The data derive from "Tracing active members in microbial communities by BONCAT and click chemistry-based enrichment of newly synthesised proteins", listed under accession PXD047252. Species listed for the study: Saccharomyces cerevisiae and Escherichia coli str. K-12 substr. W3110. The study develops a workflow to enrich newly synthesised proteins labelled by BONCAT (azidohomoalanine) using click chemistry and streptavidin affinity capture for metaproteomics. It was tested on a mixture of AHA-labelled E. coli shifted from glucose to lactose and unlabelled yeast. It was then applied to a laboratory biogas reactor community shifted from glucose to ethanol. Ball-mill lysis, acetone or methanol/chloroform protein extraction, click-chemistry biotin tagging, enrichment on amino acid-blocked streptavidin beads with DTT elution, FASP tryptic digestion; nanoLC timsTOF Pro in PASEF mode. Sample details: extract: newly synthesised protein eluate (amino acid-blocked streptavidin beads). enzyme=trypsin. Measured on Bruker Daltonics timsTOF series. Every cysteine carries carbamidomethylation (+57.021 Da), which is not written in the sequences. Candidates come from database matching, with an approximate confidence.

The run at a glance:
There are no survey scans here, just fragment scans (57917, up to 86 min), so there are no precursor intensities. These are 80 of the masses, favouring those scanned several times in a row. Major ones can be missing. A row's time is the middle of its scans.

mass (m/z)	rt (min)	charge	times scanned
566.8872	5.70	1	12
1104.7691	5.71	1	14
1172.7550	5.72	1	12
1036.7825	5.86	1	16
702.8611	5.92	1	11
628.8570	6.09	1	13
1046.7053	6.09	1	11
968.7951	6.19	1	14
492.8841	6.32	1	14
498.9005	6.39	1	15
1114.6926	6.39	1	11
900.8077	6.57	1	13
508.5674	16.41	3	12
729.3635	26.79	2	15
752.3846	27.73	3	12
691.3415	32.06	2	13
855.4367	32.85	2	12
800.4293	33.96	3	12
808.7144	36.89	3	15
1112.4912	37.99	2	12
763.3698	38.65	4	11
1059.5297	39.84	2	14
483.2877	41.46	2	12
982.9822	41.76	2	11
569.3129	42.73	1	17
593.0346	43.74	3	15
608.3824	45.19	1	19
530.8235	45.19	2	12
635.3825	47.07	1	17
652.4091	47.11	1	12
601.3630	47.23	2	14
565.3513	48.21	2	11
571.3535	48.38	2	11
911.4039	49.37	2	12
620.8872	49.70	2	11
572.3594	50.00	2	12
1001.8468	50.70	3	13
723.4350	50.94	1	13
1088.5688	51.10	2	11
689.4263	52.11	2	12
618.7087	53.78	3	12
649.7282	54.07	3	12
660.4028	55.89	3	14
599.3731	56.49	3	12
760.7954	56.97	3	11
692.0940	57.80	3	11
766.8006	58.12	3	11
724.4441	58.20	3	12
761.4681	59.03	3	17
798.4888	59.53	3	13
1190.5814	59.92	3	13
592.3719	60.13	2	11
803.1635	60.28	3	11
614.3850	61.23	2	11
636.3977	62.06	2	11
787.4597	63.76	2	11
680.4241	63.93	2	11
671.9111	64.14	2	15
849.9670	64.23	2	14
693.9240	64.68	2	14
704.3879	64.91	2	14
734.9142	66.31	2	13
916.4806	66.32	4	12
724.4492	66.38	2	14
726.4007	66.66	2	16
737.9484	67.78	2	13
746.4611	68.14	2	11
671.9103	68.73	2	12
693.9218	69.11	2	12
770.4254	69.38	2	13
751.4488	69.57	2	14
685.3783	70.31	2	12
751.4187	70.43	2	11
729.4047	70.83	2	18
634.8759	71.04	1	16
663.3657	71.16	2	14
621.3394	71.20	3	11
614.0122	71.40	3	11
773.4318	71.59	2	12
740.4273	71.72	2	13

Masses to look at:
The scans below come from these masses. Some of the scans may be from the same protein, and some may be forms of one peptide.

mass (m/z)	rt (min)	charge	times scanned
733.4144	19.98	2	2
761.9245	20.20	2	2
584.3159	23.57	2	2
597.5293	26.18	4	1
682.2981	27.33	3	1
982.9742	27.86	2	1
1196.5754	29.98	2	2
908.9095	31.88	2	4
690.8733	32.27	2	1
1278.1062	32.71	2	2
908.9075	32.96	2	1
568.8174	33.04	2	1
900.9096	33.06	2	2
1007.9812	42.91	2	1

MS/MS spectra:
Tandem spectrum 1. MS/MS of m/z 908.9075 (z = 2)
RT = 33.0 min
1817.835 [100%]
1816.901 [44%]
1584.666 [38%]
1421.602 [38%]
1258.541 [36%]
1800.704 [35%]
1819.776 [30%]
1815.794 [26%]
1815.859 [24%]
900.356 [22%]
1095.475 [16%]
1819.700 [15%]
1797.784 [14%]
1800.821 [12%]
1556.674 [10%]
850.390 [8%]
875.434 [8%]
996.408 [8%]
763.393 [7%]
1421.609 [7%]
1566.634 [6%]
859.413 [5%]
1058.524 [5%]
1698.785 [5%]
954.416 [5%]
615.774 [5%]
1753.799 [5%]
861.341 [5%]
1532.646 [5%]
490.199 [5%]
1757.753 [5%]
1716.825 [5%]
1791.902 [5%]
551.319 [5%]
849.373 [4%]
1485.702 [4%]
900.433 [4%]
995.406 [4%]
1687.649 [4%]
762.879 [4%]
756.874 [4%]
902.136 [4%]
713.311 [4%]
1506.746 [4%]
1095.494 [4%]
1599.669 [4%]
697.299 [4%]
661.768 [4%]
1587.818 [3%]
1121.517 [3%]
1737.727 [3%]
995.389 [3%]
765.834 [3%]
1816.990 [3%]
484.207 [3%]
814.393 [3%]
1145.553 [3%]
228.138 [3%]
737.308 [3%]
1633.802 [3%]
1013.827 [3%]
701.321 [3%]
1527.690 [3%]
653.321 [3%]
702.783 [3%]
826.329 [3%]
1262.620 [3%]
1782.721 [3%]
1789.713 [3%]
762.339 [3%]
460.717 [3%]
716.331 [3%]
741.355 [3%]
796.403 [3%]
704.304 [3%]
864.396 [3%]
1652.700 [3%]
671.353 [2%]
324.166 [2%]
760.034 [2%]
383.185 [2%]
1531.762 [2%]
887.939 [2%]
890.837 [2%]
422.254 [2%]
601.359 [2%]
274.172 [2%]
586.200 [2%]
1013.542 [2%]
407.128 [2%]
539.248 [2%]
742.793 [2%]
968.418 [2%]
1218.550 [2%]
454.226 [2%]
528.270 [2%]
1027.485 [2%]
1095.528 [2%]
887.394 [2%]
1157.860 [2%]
Suggested sequence: not identified

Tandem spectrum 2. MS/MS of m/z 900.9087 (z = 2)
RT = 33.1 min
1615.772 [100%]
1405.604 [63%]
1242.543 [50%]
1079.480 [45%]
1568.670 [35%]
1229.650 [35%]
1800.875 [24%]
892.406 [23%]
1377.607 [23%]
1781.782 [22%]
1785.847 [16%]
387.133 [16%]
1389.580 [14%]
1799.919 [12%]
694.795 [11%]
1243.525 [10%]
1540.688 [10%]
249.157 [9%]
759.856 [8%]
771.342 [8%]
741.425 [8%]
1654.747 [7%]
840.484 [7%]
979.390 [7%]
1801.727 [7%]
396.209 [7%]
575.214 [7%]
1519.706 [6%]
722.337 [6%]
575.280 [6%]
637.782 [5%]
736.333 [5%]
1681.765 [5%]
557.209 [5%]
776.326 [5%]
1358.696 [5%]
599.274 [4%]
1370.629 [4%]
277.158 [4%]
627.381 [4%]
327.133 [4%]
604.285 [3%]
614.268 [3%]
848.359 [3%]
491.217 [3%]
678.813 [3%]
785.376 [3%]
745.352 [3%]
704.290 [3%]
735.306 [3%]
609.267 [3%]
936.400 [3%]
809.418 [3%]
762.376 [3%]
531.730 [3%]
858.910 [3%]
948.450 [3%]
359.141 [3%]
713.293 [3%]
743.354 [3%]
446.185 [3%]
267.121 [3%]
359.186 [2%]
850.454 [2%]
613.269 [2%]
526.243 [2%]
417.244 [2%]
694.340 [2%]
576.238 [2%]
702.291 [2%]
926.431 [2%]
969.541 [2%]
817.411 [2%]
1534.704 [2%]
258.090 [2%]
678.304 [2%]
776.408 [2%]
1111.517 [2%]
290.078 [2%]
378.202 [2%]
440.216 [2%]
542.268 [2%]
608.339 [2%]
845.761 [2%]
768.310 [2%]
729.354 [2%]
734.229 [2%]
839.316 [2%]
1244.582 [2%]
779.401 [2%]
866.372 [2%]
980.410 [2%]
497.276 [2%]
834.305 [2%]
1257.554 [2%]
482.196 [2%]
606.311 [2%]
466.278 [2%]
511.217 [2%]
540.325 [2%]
Suggested sequence: MYGEKQENVYYYIT (0.99)
From: Pyruvate dehydrogenase E1 component (aceE, P0AFG9)
Peaks accounted for:
- 1405.604: b11
- 1242.543: b10
- 1079.480: b9
- 1568.670: b12
- 1377.607: a11
- 694.795: b11-NH3²⁺
- 396.209: y3
- 722.337: y5
- 1681.765: b13
- 776.326: b12-NH3²⁺
- 848.359: b7-H2O
- 609.267: b5
- 531.730: b9-NH3²⁺
- 378.202: y3-H2O
- 440.216: int(YYI)
- 866.372: b7
- 980.410: b8
- 482.196: b8-NH3²⁺

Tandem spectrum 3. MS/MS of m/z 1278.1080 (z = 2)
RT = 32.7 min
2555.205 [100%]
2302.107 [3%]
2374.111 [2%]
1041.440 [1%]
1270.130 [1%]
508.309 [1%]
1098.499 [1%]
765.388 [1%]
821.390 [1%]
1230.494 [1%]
Suggested sequence: QIGIYSPNGQQYTPQDREQVAY (0.60)
From: Pyruvate dehydrogenase E1 component (aceE, P0AFG9), if the peptide is right
Peaks accounted for:
- 2555.205: precursor
- 2374.111: b21
- 765.388: y6

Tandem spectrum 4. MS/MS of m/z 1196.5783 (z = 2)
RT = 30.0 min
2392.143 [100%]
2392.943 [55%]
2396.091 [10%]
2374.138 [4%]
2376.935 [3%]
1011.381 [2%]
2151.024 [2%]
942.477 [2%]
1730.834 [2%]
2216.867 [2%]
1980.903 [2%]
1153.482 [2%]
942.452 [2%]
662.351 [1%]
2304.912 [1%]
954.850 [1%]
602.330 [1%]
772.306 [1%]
Suggested sequence: QIGIYSPNGQQYTPQDREQVA (0.90)
From: Pyruvate dehydrogenase E1 component (aceE, P0AFG9)
Peaks accounted for:
- 2151.024: y19
- 1730.834: y15
- 1980.903: y17
- 942.452: y8
- 662.351: b6
- 602.330: y5

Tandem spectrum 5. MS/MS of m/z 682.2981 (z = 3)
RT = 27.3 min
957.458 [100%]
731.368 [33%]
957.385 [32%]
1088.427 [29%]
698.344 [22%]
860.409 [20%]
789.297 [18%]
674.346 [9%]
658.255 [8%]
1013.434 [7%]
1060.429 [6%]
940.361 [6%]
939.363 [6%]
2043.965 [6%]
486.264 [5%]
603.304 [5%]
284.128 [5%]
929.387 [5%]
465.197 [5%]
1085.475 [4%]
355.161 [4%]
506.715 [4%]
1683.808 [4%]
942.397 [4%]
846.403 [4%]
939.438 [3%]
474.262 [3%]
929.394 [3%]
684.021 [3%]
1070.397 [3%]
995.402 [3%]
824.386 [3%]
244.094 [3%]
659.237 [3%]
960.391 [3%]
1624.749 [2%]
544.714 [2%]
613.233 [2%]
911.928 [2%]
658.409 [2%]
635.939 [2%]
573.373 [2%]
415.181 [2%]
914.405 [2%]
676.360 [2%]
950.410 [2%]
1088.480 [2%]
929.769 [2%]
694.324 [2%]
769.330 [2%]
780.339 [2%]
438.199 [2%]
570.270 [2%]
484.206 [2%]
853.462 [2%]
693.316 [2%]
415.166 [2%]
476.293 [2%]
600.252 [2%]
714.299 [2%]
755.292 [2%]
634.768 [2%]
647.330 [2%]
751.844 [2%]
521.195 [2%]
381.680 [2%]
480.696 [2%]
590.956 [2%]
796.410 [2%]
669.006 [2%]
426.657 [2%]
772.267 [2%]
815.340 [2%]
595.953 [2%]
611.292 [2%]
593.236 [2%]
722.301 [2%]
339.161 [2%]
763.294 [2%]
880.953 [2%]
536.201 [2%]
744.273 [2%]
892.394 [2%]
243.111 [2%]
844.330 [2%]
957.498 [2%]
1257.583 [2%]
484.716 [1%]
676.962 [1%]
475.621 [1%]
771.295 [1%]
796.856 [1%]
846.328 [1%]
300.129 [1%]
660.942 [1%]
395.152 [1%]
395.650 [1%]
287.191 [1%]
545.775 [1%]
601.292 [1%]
Suggested sequence: NENYHMPAMPEGAEEGIR (0.99)
From: Pyruvate dehydrogenase E1 component (aceE, P0AFG9)
Peaks accounted for:
- 957.458: y9
- 731.368: y7
- 957.385: b8
- 1088.427: b9
- 860.409: y8
- 789.297: b6
- 674.346: y6
- 658.255: b5
- 1060.429: a9
- 940.361: b8-NH3
- 939.363: b8-H2O
- 603.304: y5
- 929.387: a8
- 355.161: int(PEGA)
- 939.438: y9-H2O
- 474.262: y4
- 244.094: b2
- 544.714: b9²⁺
- 694.324: y13²⁺
- 415.166: int(MPEG)
- 521.195: b4
- 772.267: b6-NH3
- 593.236: b10²⁺
- 536.201: b9-NH3²⁺
- 892.394: y16-H2O²⁺
- 771.295: b6-H2O
- 395.152: b6²⁺
- 395.650: b6²⁺ M+1

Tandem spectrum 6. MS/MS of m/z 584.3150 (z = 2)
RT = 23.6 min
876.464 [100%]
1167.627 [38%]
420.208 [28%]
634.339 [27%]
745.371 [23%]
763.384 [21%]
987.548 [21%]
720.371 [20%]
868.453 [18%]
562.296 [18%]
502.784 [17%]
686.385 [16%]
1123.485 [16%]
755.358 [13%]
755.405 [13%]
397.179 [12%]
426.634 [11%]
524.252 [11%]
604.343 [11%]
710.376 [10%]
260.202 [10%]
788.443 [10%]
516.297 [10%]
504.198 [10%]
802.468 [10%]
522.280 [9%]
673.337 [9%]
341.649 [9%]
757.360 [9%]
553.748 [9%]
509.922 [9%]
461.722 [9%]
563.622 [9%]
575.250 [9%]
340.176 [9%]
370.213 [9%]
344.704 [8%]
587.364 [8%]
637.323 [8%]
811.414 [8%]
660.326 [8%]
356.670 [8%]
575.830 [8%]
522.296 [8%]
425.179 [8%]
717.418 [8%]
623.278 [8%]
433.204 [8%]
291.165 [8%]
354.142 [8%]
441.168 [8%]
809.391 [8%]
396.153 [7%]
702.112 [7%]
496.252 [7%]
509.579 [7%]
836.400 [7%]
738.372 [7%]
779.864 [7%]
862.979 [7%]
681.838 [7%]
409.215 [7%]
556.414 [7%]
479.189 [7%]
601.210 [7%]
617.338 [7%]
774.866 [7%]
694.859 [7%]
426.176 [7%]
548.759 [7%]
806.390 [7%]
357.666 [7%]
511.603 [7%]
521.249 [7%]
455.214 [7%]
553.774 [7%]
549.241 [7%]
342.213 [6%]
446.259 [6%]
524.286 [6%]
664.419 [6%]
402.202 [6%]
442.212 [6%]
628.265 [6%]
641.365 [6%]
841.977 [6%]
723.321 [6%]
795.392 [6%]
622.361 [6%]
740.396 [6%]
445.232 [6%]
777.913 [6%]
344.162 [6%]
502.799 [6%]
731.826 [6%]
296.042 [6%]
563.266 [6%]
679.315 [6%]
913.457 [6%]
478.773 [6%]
Suggested sequence: YKLETIEGSK (0.99)
From: Pyruvate dehydrogenase E1 component (aceE, P0AFG9)
Peaks accounted for:
- 876.464: y8
- 1167.627: precursor
- 420.208: y4
- 634.339: y6
- 745.371: y7-H2O
- 763.384: y7
- 502.784: y9²⁺
- 291.165: y3
- 402.202: y4-H2O

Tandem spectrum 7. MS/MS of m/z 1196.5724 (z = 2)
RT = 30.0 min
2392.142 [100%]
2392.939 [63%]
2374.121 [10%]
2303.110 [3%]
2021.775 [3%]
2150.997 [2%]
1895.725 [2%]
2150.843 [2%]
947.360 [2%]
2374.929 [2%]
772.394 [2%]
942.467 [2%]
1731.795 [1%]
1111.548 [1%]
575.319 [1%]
Suggested sequence: QIGIYSPNGQQYTPQDREQVA (0.60)
From: Pyruvate dehydrogenase E1 component (aceE, P0AFG9), if the peptide is right
Peaks accounted for:
- 2392.142: precursor
- 2303.110: b20
- 2150.997: y19
- 942.467: y8
- 575.319: b5

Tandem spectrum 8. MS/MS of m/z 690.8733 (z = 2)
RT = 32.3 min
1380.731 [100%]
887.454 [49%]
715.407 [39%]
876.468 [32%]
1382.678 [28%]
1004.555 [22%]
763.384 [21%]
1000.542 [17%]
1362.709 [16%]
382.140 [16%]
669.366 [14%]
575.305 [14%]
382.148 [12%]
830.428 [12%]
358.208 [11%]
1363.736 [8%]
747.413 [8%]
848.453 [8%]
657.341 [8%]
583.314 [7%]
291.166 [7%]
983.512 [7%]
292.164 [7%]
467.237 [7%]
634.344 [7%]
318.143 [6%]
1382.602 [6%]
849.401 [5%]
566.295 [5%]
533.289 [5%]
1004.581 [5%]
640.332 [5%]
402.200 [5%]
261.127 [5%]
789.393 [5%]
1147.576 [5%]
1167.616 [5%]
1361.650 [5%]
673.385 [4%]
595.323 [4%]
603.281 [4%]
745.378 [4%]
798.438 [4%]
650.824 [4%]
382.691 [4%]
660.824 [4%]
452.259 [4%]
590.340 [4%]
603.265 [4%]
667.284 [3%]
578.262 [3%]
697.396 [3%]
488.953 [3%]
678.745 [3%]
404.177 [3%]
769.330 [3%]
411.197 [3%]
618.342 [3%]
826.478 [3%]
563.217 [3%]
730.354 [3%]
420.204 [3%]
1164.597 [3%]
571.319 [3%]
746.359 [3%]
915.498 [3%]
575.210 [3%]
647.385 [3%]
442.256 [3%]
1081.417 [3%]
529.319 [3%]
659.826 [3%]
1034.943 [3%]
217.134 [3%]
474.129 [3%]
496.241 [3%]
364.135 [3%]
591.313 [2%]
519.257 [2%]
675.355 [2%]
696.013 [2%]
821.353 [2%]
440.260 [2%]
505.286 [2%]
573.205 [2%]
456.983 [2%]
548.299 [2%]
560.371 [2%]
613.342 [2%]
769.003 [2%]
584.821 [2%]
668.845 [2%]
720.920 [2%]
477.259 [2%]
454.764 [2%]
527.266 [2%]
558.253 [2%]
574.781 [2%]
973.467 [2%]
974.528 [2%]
Against scan 6, the neutral mass is about 213.12 Da heavier. Shared peaks include scan 6's y3, y4, y6, y7 and y8.
Suggested sequence: (+43.01)-GIYKLETIEGSK (0.80)
From: Pyruvate dehydrogenase E1 component (aceE, P0AFG9), if the peptide is right
Peaks accounted for:
- 1380.731: precursor
- 876.468: y8
- 1004.555: y9
- 763.384: y7
- 575.305: y10-H2O²⁺
- 830.428: b7-H2O
- 747.413: b6
- 848.453: b7
- 291.166: y3
- 634.344: y6
- 533.289: y5
- 402.200: y4-H2O
- 1147.576: b10
- 1167.616: y10
- 745.378: y7-H2O
- 420.204: y4
- 746.359: y7-NH3
- 505.286: b4

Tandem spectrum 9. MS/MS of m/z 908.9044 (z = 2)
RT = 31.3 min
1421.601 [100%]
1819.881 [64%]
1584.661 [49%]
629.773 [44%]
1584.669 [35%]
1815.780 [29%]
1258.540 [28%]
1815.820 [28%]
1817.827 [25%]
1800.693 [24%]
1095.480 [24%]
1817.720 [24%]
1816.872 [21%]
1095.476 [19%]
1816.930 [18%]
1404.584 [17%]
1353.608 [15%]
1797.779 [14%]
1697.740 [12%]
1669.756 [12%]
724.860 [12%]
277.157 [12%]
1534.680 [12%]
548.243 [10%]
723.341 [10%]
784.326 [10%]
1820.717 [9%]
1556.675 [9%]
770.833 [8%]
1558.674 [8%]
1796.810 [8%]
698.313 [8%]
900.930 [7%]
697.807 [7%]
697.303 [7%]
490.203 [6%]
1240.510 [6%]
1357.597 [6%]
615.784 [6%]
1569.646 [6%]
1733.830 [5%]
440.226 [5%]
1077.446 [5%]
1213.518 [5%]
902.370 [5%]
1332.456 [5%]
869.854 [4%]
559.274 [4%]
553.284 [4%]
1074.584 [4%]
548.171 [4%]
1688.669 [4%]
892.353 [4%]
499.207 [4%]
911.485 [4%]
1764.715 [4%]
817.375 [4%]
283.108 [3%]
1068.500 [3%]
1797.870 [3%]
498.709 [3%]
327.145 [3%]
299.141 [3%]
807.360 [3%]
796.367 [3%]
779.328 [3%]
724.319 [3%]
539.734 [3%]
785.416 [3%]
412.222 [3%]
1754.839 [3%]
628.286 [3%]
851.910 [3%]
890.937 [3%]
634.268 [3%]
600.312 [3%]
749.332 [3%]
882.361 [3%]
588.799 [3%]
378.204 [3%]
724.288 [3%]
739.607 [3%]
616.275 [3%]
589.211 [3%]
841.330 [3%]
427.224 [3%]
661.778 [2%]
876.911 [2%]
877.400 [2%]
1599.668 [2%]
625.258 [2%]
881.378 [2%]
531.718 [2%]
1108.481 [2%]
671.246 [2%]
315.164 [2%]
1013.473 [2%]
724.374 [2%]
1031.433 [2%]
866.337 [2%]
Relative to scan 2, the neutral mass is about 15.99 Da heavier. Shifted by that mass: scan 2's b5 to 625.258, b7 to 882.361, b9 to 1095.476, b10 to 1258.540, b11 to 1421.601.
Suggested sequence: M(+15.99)YGEKQENVYYYIT (0.99)
From: Pyruvate dehydrogenase E1 component (aceE, P0AFG9)
Peaks accounted for:
- 1421.601: b11
- 629.773: b10²⁺
- 1584.669: b12
- 1258.540: b10
- 1095.476: b9
- 1404.584: b11-NH3
- 1697.740: b13
- 1669.756: y13
- 548.243: b9²⁺
- 784.326: b12-NH3²⁺
- 1556.675: a12
- 490.203: b8-NH3²⁺
- 1240.510: b10-H2O
- 1357.597: b11-CH4SO
- 1077.446: b9-H2O
- 559.274: y4
- 499.207: b8²⁺ M+1
- 283.108: a2
- 498.709: b8²⁺
- 539.734: b9-NH3²⁺
- 882.361: b7
- 378.204: y3-H2O
- 876.911: precursor-CH4SO²⁺
- 625.258: b5
- 315.164: int(GEK)

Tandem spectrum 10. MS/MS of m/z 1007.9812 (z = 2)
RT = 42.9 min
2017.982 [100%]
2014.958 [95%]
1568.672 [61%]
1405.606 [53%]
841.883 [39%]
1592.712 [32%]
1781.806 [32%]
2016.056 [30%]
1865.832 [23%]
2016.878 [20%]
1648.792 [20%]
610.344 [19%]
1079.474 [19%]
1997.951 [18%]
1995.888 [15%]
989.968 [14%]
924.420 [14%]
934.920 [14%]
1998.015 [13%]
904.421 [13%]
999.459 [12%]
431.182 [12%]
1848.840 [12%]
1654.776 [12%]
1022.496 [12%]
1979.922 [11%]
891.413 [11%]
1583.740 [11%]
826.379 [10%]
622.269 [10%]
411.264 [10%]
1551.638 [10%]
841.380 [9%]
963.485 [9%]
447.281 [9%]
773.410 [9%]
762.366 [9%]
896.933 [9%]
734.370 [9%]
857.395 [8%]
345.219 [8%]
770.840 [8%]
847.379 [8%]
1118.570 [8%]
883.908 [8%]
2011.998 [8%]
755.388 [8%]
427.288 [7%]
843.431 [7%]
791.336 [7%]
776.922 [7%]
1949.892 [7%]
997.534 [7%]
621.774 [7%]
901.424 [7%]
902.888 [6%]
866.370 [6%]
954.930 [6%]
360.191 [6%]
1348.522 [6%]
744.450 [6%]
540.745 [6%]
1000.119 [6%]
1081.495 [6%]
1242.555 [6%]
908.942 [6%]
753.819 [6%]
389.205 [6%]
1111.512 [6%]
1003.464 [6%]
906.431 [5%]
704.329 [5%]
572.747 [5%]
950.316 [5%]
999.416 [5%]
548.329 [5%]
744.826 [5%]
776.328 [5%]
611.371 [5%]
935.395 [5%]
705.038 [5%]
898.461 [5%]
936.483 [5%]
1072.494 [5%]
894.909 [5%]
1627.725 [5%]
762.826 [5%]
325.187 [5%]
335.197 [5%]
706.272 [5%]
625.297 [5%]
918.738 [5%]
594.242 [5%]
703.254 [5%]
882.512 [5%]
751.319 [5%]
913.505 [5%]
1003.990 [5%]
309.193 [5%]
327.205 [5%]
Relative to scan 2, this peptide measures about 214.14 Da heavier. Shared peaks include scan 2's b7, b9, b10, b11 and b12. Shifted by that mass: scan 2's y3 to 610.344 (y5 here).
Suggested sequence: MYGEKQENVYYYITTL (0.75)
From: Pyruvate dehydrogenase E1 component (aceE, P0AFG9), if the peptide is right
Peaks accounted for:
- 1568.672: b12
- 1405.606: b11
- 1865.832: b15-H2O
- 610.344: y5
- 1079.474: b9
- 999.459: precursor-NH3²⁺
- 1551.638: b12-NH3
- 841.380: b13²⁺
- 447.281: y4
- 773.410: y6
- 621.774: b10²⁺
- 866.370: b7
- 1242.555: b10
- 776.328: b12-NH3²⁺

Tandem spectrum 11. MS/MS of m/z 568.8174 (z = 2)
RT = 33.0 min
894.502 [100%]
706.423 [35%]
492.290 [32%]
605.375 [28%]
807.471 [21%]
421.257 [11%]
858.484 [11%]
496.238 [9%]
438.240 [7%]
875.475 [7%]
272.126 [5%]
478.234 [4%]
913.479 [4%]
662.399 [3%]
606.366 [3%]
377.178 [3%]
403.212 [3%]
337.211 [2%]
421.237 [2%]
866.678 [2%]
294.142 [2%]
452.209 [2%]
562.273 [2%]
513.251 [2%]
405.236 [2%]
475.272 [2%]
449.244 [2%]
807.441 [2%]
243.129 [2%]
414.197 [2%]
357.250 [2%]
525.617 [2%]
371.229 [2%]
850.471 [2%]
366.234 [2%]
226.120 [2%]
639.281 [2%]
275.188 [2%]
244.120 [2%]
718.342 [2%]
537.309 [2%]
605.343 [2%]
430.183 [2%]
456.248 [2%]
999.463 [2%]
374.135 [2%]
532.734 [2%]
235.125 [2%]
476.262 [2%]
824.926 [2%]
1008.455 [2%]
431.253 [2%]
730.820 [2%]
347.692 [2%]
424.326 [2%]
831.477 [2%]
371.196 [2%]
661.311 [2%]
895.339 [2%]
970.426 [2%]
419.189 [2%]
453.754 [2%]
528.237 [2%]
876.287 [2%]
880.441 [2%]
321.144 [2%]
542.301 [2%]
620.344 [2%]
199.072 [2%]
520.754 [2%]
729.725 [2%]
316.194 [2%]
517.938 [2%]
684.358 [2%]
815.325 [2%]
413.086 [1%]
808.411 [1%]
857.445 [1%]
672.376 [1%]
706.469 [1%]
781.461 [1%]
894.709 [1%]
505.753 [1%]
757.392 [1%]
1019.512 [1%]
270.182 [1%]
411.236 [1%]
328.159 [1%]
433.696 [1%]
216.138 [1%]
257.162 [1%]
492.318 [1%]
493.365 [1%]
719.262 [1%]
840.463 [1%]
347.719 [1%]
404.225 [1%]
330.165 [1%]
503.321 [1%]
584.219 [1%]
Suggested sequence: EISTTIAFVR (0.99)
From: Pyruvate dehydrogenase E1 component (aceE, P0AFG9)
Peaks accounted for:
- 894.502: y8
- 706.423: y6
- 492.290: y4
- 605.375: y5
- 807.471: y7
- 421.257: y3
- 257.162: y2-NH3
- 404.225: y3-NH3
- 330.165: b3

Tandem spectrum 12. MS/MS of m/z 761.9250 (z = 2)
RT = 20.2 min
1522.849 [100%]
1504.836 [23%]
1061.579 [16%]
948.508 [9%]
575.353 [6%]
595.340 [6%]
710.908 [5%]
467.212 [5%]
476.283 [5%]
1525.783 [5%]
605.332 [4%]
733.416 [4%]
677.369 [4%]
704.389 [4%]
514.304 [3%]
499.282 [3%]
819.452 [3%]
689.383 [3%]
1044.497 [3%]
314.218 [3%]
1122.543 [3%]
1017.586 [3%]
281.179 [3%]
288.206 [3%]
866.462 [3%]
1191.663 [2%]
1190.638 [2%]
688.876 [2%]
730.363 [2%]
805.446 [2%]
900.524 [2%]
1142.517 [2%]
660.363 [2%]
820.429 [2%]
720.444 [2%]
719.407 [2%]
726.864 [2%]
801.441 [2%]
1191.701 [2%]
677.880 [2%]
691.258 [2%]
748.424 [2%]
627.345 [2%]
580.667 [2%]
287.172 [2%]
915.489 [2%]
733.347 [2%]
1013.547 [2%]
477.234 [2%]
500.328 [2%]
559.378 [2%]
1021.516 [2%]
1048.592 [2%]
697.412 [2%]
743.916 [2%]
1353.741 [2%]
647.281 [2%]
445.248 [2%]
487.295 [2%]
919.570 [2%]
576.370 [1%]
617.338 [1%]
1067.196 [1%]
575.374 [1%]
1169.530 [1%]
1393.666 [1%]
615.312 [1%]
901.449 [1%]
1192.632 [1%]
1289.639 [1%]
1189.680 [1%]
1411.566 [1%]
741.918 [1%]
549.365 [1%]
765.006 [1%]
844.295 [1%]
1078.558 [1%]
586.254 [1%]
Suggested sequence: GIYKLETIEGSKGK (0.99)
From: Pyruvate dehydrogenase E1 component (aceE, P0AFG9)
Peaks accounted for:
- 1522.849: precursor
- 1061.579: y10
- 948.508: y9
- 575.353: b5
- 595.340: y11²⁺
- 476.283: y5
- 605.332: y6
- 733.416: y13²⁺
- 704.389: b6
- 819.452: y8
- 689.383: b13²⁺ M+1
- 314.218: y3-H2O
- 688.876: b13²⁺
- 805.446: b7
- 900.524: b8-H2O
- 660.363: b12²⁺
- 801.441: y8-H2O
- 445.248: b4-NH3
- 1189.680: y11

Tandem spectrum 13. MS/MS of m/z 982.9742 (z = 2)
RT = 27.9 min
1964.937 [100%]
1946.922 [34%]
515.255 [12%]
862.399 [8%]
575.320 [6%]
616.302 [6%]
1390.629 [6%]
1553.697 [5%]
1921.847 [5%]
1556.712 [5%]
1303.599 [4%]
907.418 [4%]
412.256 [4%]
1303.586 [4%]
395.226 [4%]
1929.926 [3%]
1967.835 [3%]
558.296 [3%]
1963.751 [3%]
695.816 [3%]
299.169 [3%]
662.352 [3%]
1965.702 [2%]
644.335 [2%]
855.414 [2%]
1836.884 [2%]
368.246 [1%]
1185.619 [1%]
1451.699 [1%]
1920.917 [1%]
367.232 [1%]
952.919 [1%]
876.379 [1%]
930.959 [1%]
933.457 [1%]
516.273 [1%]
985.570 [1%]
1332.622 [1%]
Relative to scan 4, the neutral mass is about 427.21 Da lighter. The peaks in common include that scan's b6. Shifted by that mass: that scan's y8 to 515.255 (y4 here), y15 to 1303.599 (y11 here), y17 to 1553.697 (y13 here).
Suggested sequence: QIGIYSPNGQQYTPQDR (0.99)
From: Pyruvate dehydrogenase E1 component (aceE, P0AFG9)
Peaks accounted for:
- 1964.937: precursor
- 515.255: y4
- 862.399: y15²⁺
- 575.320: b5
- 616.302: y5
- 1390.629: y12
- 1553.697: y13
- 1303.599: y11
- 907.418: y7
- 412.256: b4
- 395.226: b4-NH3
- 558.296: b5-NH3
- 695.816: y12²⁺
- 299.169: b3
- 662.352: b6
- 644.335: b6-H2O
- 1836.884: y16
- 1332.622: b12-NH3

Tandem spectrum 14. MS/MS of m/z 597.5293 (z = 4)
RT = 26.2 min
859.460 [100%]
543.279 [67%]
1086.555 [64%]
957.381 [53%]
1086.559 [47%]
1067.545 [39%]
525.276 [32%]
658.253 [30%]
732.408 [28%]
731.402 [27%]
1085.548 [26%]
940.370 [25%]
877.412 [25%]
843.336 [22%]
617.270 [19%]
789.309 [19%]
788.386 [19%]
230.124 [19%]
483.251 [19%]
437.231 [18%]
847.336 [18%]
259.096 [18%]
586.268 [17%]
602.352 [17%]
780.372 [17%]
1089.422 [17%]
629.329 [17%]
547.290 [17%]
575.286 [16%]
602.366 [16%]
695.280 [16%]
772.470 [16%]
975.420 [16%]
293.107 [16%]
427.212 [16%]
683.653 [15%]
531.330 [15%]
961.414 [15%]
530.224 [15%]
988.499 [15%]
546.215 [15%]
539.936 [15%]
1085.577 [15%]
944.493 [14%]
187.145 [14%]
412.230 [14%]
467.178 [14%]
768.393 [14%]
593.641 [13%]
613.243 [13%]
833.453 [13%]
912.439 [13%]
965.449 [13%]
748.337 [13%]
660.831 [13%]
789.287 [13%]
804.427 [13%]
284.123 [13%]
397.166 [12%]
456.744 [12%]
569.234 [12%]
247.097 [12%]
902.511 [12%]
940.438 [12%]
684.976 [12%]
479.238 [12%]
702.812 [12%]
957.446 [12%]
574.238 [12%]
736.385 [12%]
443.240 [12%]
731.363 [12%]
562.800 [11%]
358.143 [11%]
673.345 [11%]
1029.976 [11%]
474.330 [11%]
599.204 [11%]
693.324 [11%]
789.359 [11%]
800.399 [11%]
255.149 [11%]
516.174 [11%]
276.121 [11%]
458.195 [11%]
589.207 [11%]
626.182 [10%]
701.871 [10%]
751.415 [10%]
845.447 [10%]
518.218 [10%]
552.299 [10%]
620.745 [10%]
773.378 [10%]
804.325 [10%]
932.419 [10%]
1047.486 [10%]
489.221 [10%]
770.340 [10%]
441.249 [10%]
Suggested sequence: TLNENYHMPAMPEGAEEGIRK (0.90)
From: Pyruvate dehydrogenase E1 component (aceE, P0AFG9)
Peaks accounted for:
- 859.460: y8
- 543.279: y10²⁺
- 1067.545: y10-H2O
- 731.402: y6
- 1085.548: y10
- 586.268: b10²⁺
- 602.366: y5
- 988.499: y9
- 187.145: a2
- 965.449: y17²⁺
- 1029.976: y18²⁺

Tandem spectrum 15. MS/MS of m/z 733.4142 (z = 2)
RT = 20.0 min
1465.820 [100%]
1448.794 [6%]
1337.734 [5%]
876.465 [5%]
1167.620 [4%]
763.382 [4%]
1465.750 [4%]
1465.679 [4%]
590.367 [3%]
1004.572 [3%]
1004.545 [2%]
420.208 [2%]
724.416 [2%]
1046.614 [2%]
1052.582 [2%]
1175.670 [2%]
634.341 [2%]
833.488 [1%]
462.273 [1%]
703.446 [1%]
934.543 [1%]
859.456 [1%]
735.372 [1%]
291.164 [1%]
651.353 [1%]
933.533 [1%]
Against scan 6, the neutral mass is about 298.20 Da heavier. Shared peaks include that scan's y3, y4, y6, y7 and y8.
Suggested sequence: KGIYKLETIEGSK (0.99)
From: Pyruvate dehydrogenase E1 component (aceE, P0AFG9)
Peaks accounted for:
- 1465.820: precursor
- 1337.734: y12
- 876.465: y8
- 1167.620: y10
- 763.382: y7
- 590.367: b5
- 1004.572: y9
- 420.208: y4
- 724.416: precursor-H2O²⁺
- 1046.614: b9
- 1175.670: b10
- 634.341: y6
- 462.273: b4
- 703.446: b6
- 859.456: y8-NH3
- 291.164: y3
- 651.353: b12-H2O²⁺
- 933.533: b8

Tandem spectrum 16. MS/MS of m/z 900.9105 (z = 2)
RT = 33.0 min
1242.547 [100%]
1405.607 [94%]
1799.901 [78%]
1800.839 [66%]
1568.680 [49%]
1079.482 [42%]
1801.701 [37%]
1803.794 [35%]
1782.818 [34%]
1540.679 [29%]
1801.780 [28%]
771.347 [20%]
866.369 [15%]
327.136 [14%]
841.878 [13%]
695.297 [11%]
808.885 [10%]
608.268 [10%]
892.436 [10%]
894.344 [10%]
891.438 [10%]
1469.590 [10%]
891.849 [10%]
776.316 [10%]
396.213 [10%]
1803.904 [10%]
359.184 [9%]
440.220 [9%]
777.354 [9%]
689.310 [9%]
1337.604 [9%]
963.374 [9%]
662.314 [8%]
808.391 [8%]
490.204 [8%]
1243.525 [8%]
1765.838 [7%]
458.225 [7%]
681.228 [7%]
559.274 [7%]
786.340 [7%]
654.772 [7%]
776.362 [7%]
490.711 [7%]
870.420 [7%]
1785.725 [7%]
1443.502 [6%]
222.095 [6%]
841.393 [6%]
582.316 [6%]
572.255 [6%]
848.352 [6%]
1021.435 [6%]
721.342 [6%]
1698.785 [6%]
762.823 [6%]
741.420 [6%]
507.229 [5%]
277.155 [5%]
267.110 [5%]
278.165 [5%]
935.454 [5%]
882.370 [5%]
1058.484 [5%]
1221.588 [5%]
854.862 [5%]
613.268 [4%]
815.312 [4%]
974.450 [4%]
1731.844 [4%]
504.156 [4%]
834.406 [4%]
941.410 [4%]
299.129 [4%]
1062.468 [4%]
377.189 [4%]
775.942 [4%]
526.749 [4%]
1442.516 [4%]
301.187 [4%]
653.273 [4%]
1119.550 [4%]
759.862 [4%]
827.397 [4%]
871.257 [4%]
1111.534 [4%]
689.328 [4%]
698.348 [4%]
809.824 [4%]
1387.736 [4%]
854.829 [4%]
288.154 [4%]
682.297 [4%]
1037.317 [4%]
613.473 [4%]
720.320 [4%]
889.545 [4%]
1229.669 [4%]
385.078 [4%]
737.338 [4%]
The same precursor as scan 2 and at about the same time. Recurring here: scan 2's b7, b9, b10, b11, b12 and y3.
Suggested sequence: MYGEKQENVYYYIT (0.99)
From: Pyruvate dehydrogenase E1 component (aceE, P0AFG9)
Peaks accounted for:
- 1242.547: b10
- 1405.607: b11
- 1568.680: b12
- 1079.482: b9
- 1540.679: a12
- 866.369: b7
- 776.316: b12-NH3²⁺
- 396.213: y3
- 440.220: int(YYI)
- 963.374: b8-NH3
- 559.274: y4
- 490.711: b8²⁺
- 841.393: b13²⁺
- 848.352: b7-H2O
- 935.454: y7
- 613.268: b10-NH3²⁺
- 1062.468: b9-NH3
- 737.338: b6

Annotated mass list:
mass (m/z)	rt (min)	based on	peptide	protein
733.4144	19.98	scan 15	KGIYKLETIEGSK	aceE
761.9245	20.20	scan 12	GIYKLETIEGSKGK	aceE
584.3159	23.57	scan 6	YKLETIEGSK	aceE
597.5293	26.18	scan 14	TLNENYHMPAMPEGAEEGIRK	aceE
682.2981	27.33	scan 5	NENYHMPAMPEGAEEGIR	aceE
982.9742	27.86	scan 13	QIGIYSPNGQQYTPQDR	aceE
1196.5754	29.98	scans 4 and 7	QIGIYSPNGQQYTPQDREQVA	aceE
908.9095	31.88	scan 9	M(+15.99)YGEKQENVYYYIT	aceE
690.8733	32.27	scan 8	(+43.01)-GIYKLETIEGSK (uncertain)	aceE, if the peptide is right
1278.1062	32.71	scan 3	QIGIYSPNGQQYTPQDREQVAY (uncertain)	aceE, if the peptide is right
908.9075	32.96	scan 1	unknown	-
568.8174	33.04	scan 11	EISTTIAFVR	aceE
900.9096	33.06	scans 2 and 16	MYGEKQENVYYYIT	aceE
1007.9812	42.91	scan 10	MYGEKQENVYYYITTL (uncertain)	aceE, if the peptide is right

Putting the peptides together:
- Scans 2, 4, 5, 6, 9, 11, 12, 13, 14, 15 and 16: 9 peptides of Pyruvate dehydrogenase E1 component (aceE, P0AFG9). These scans cover residues 492-501, 535-555 and 678-726 of its 887 residues. Scans 3, 7, 8 and 10 may belong here too.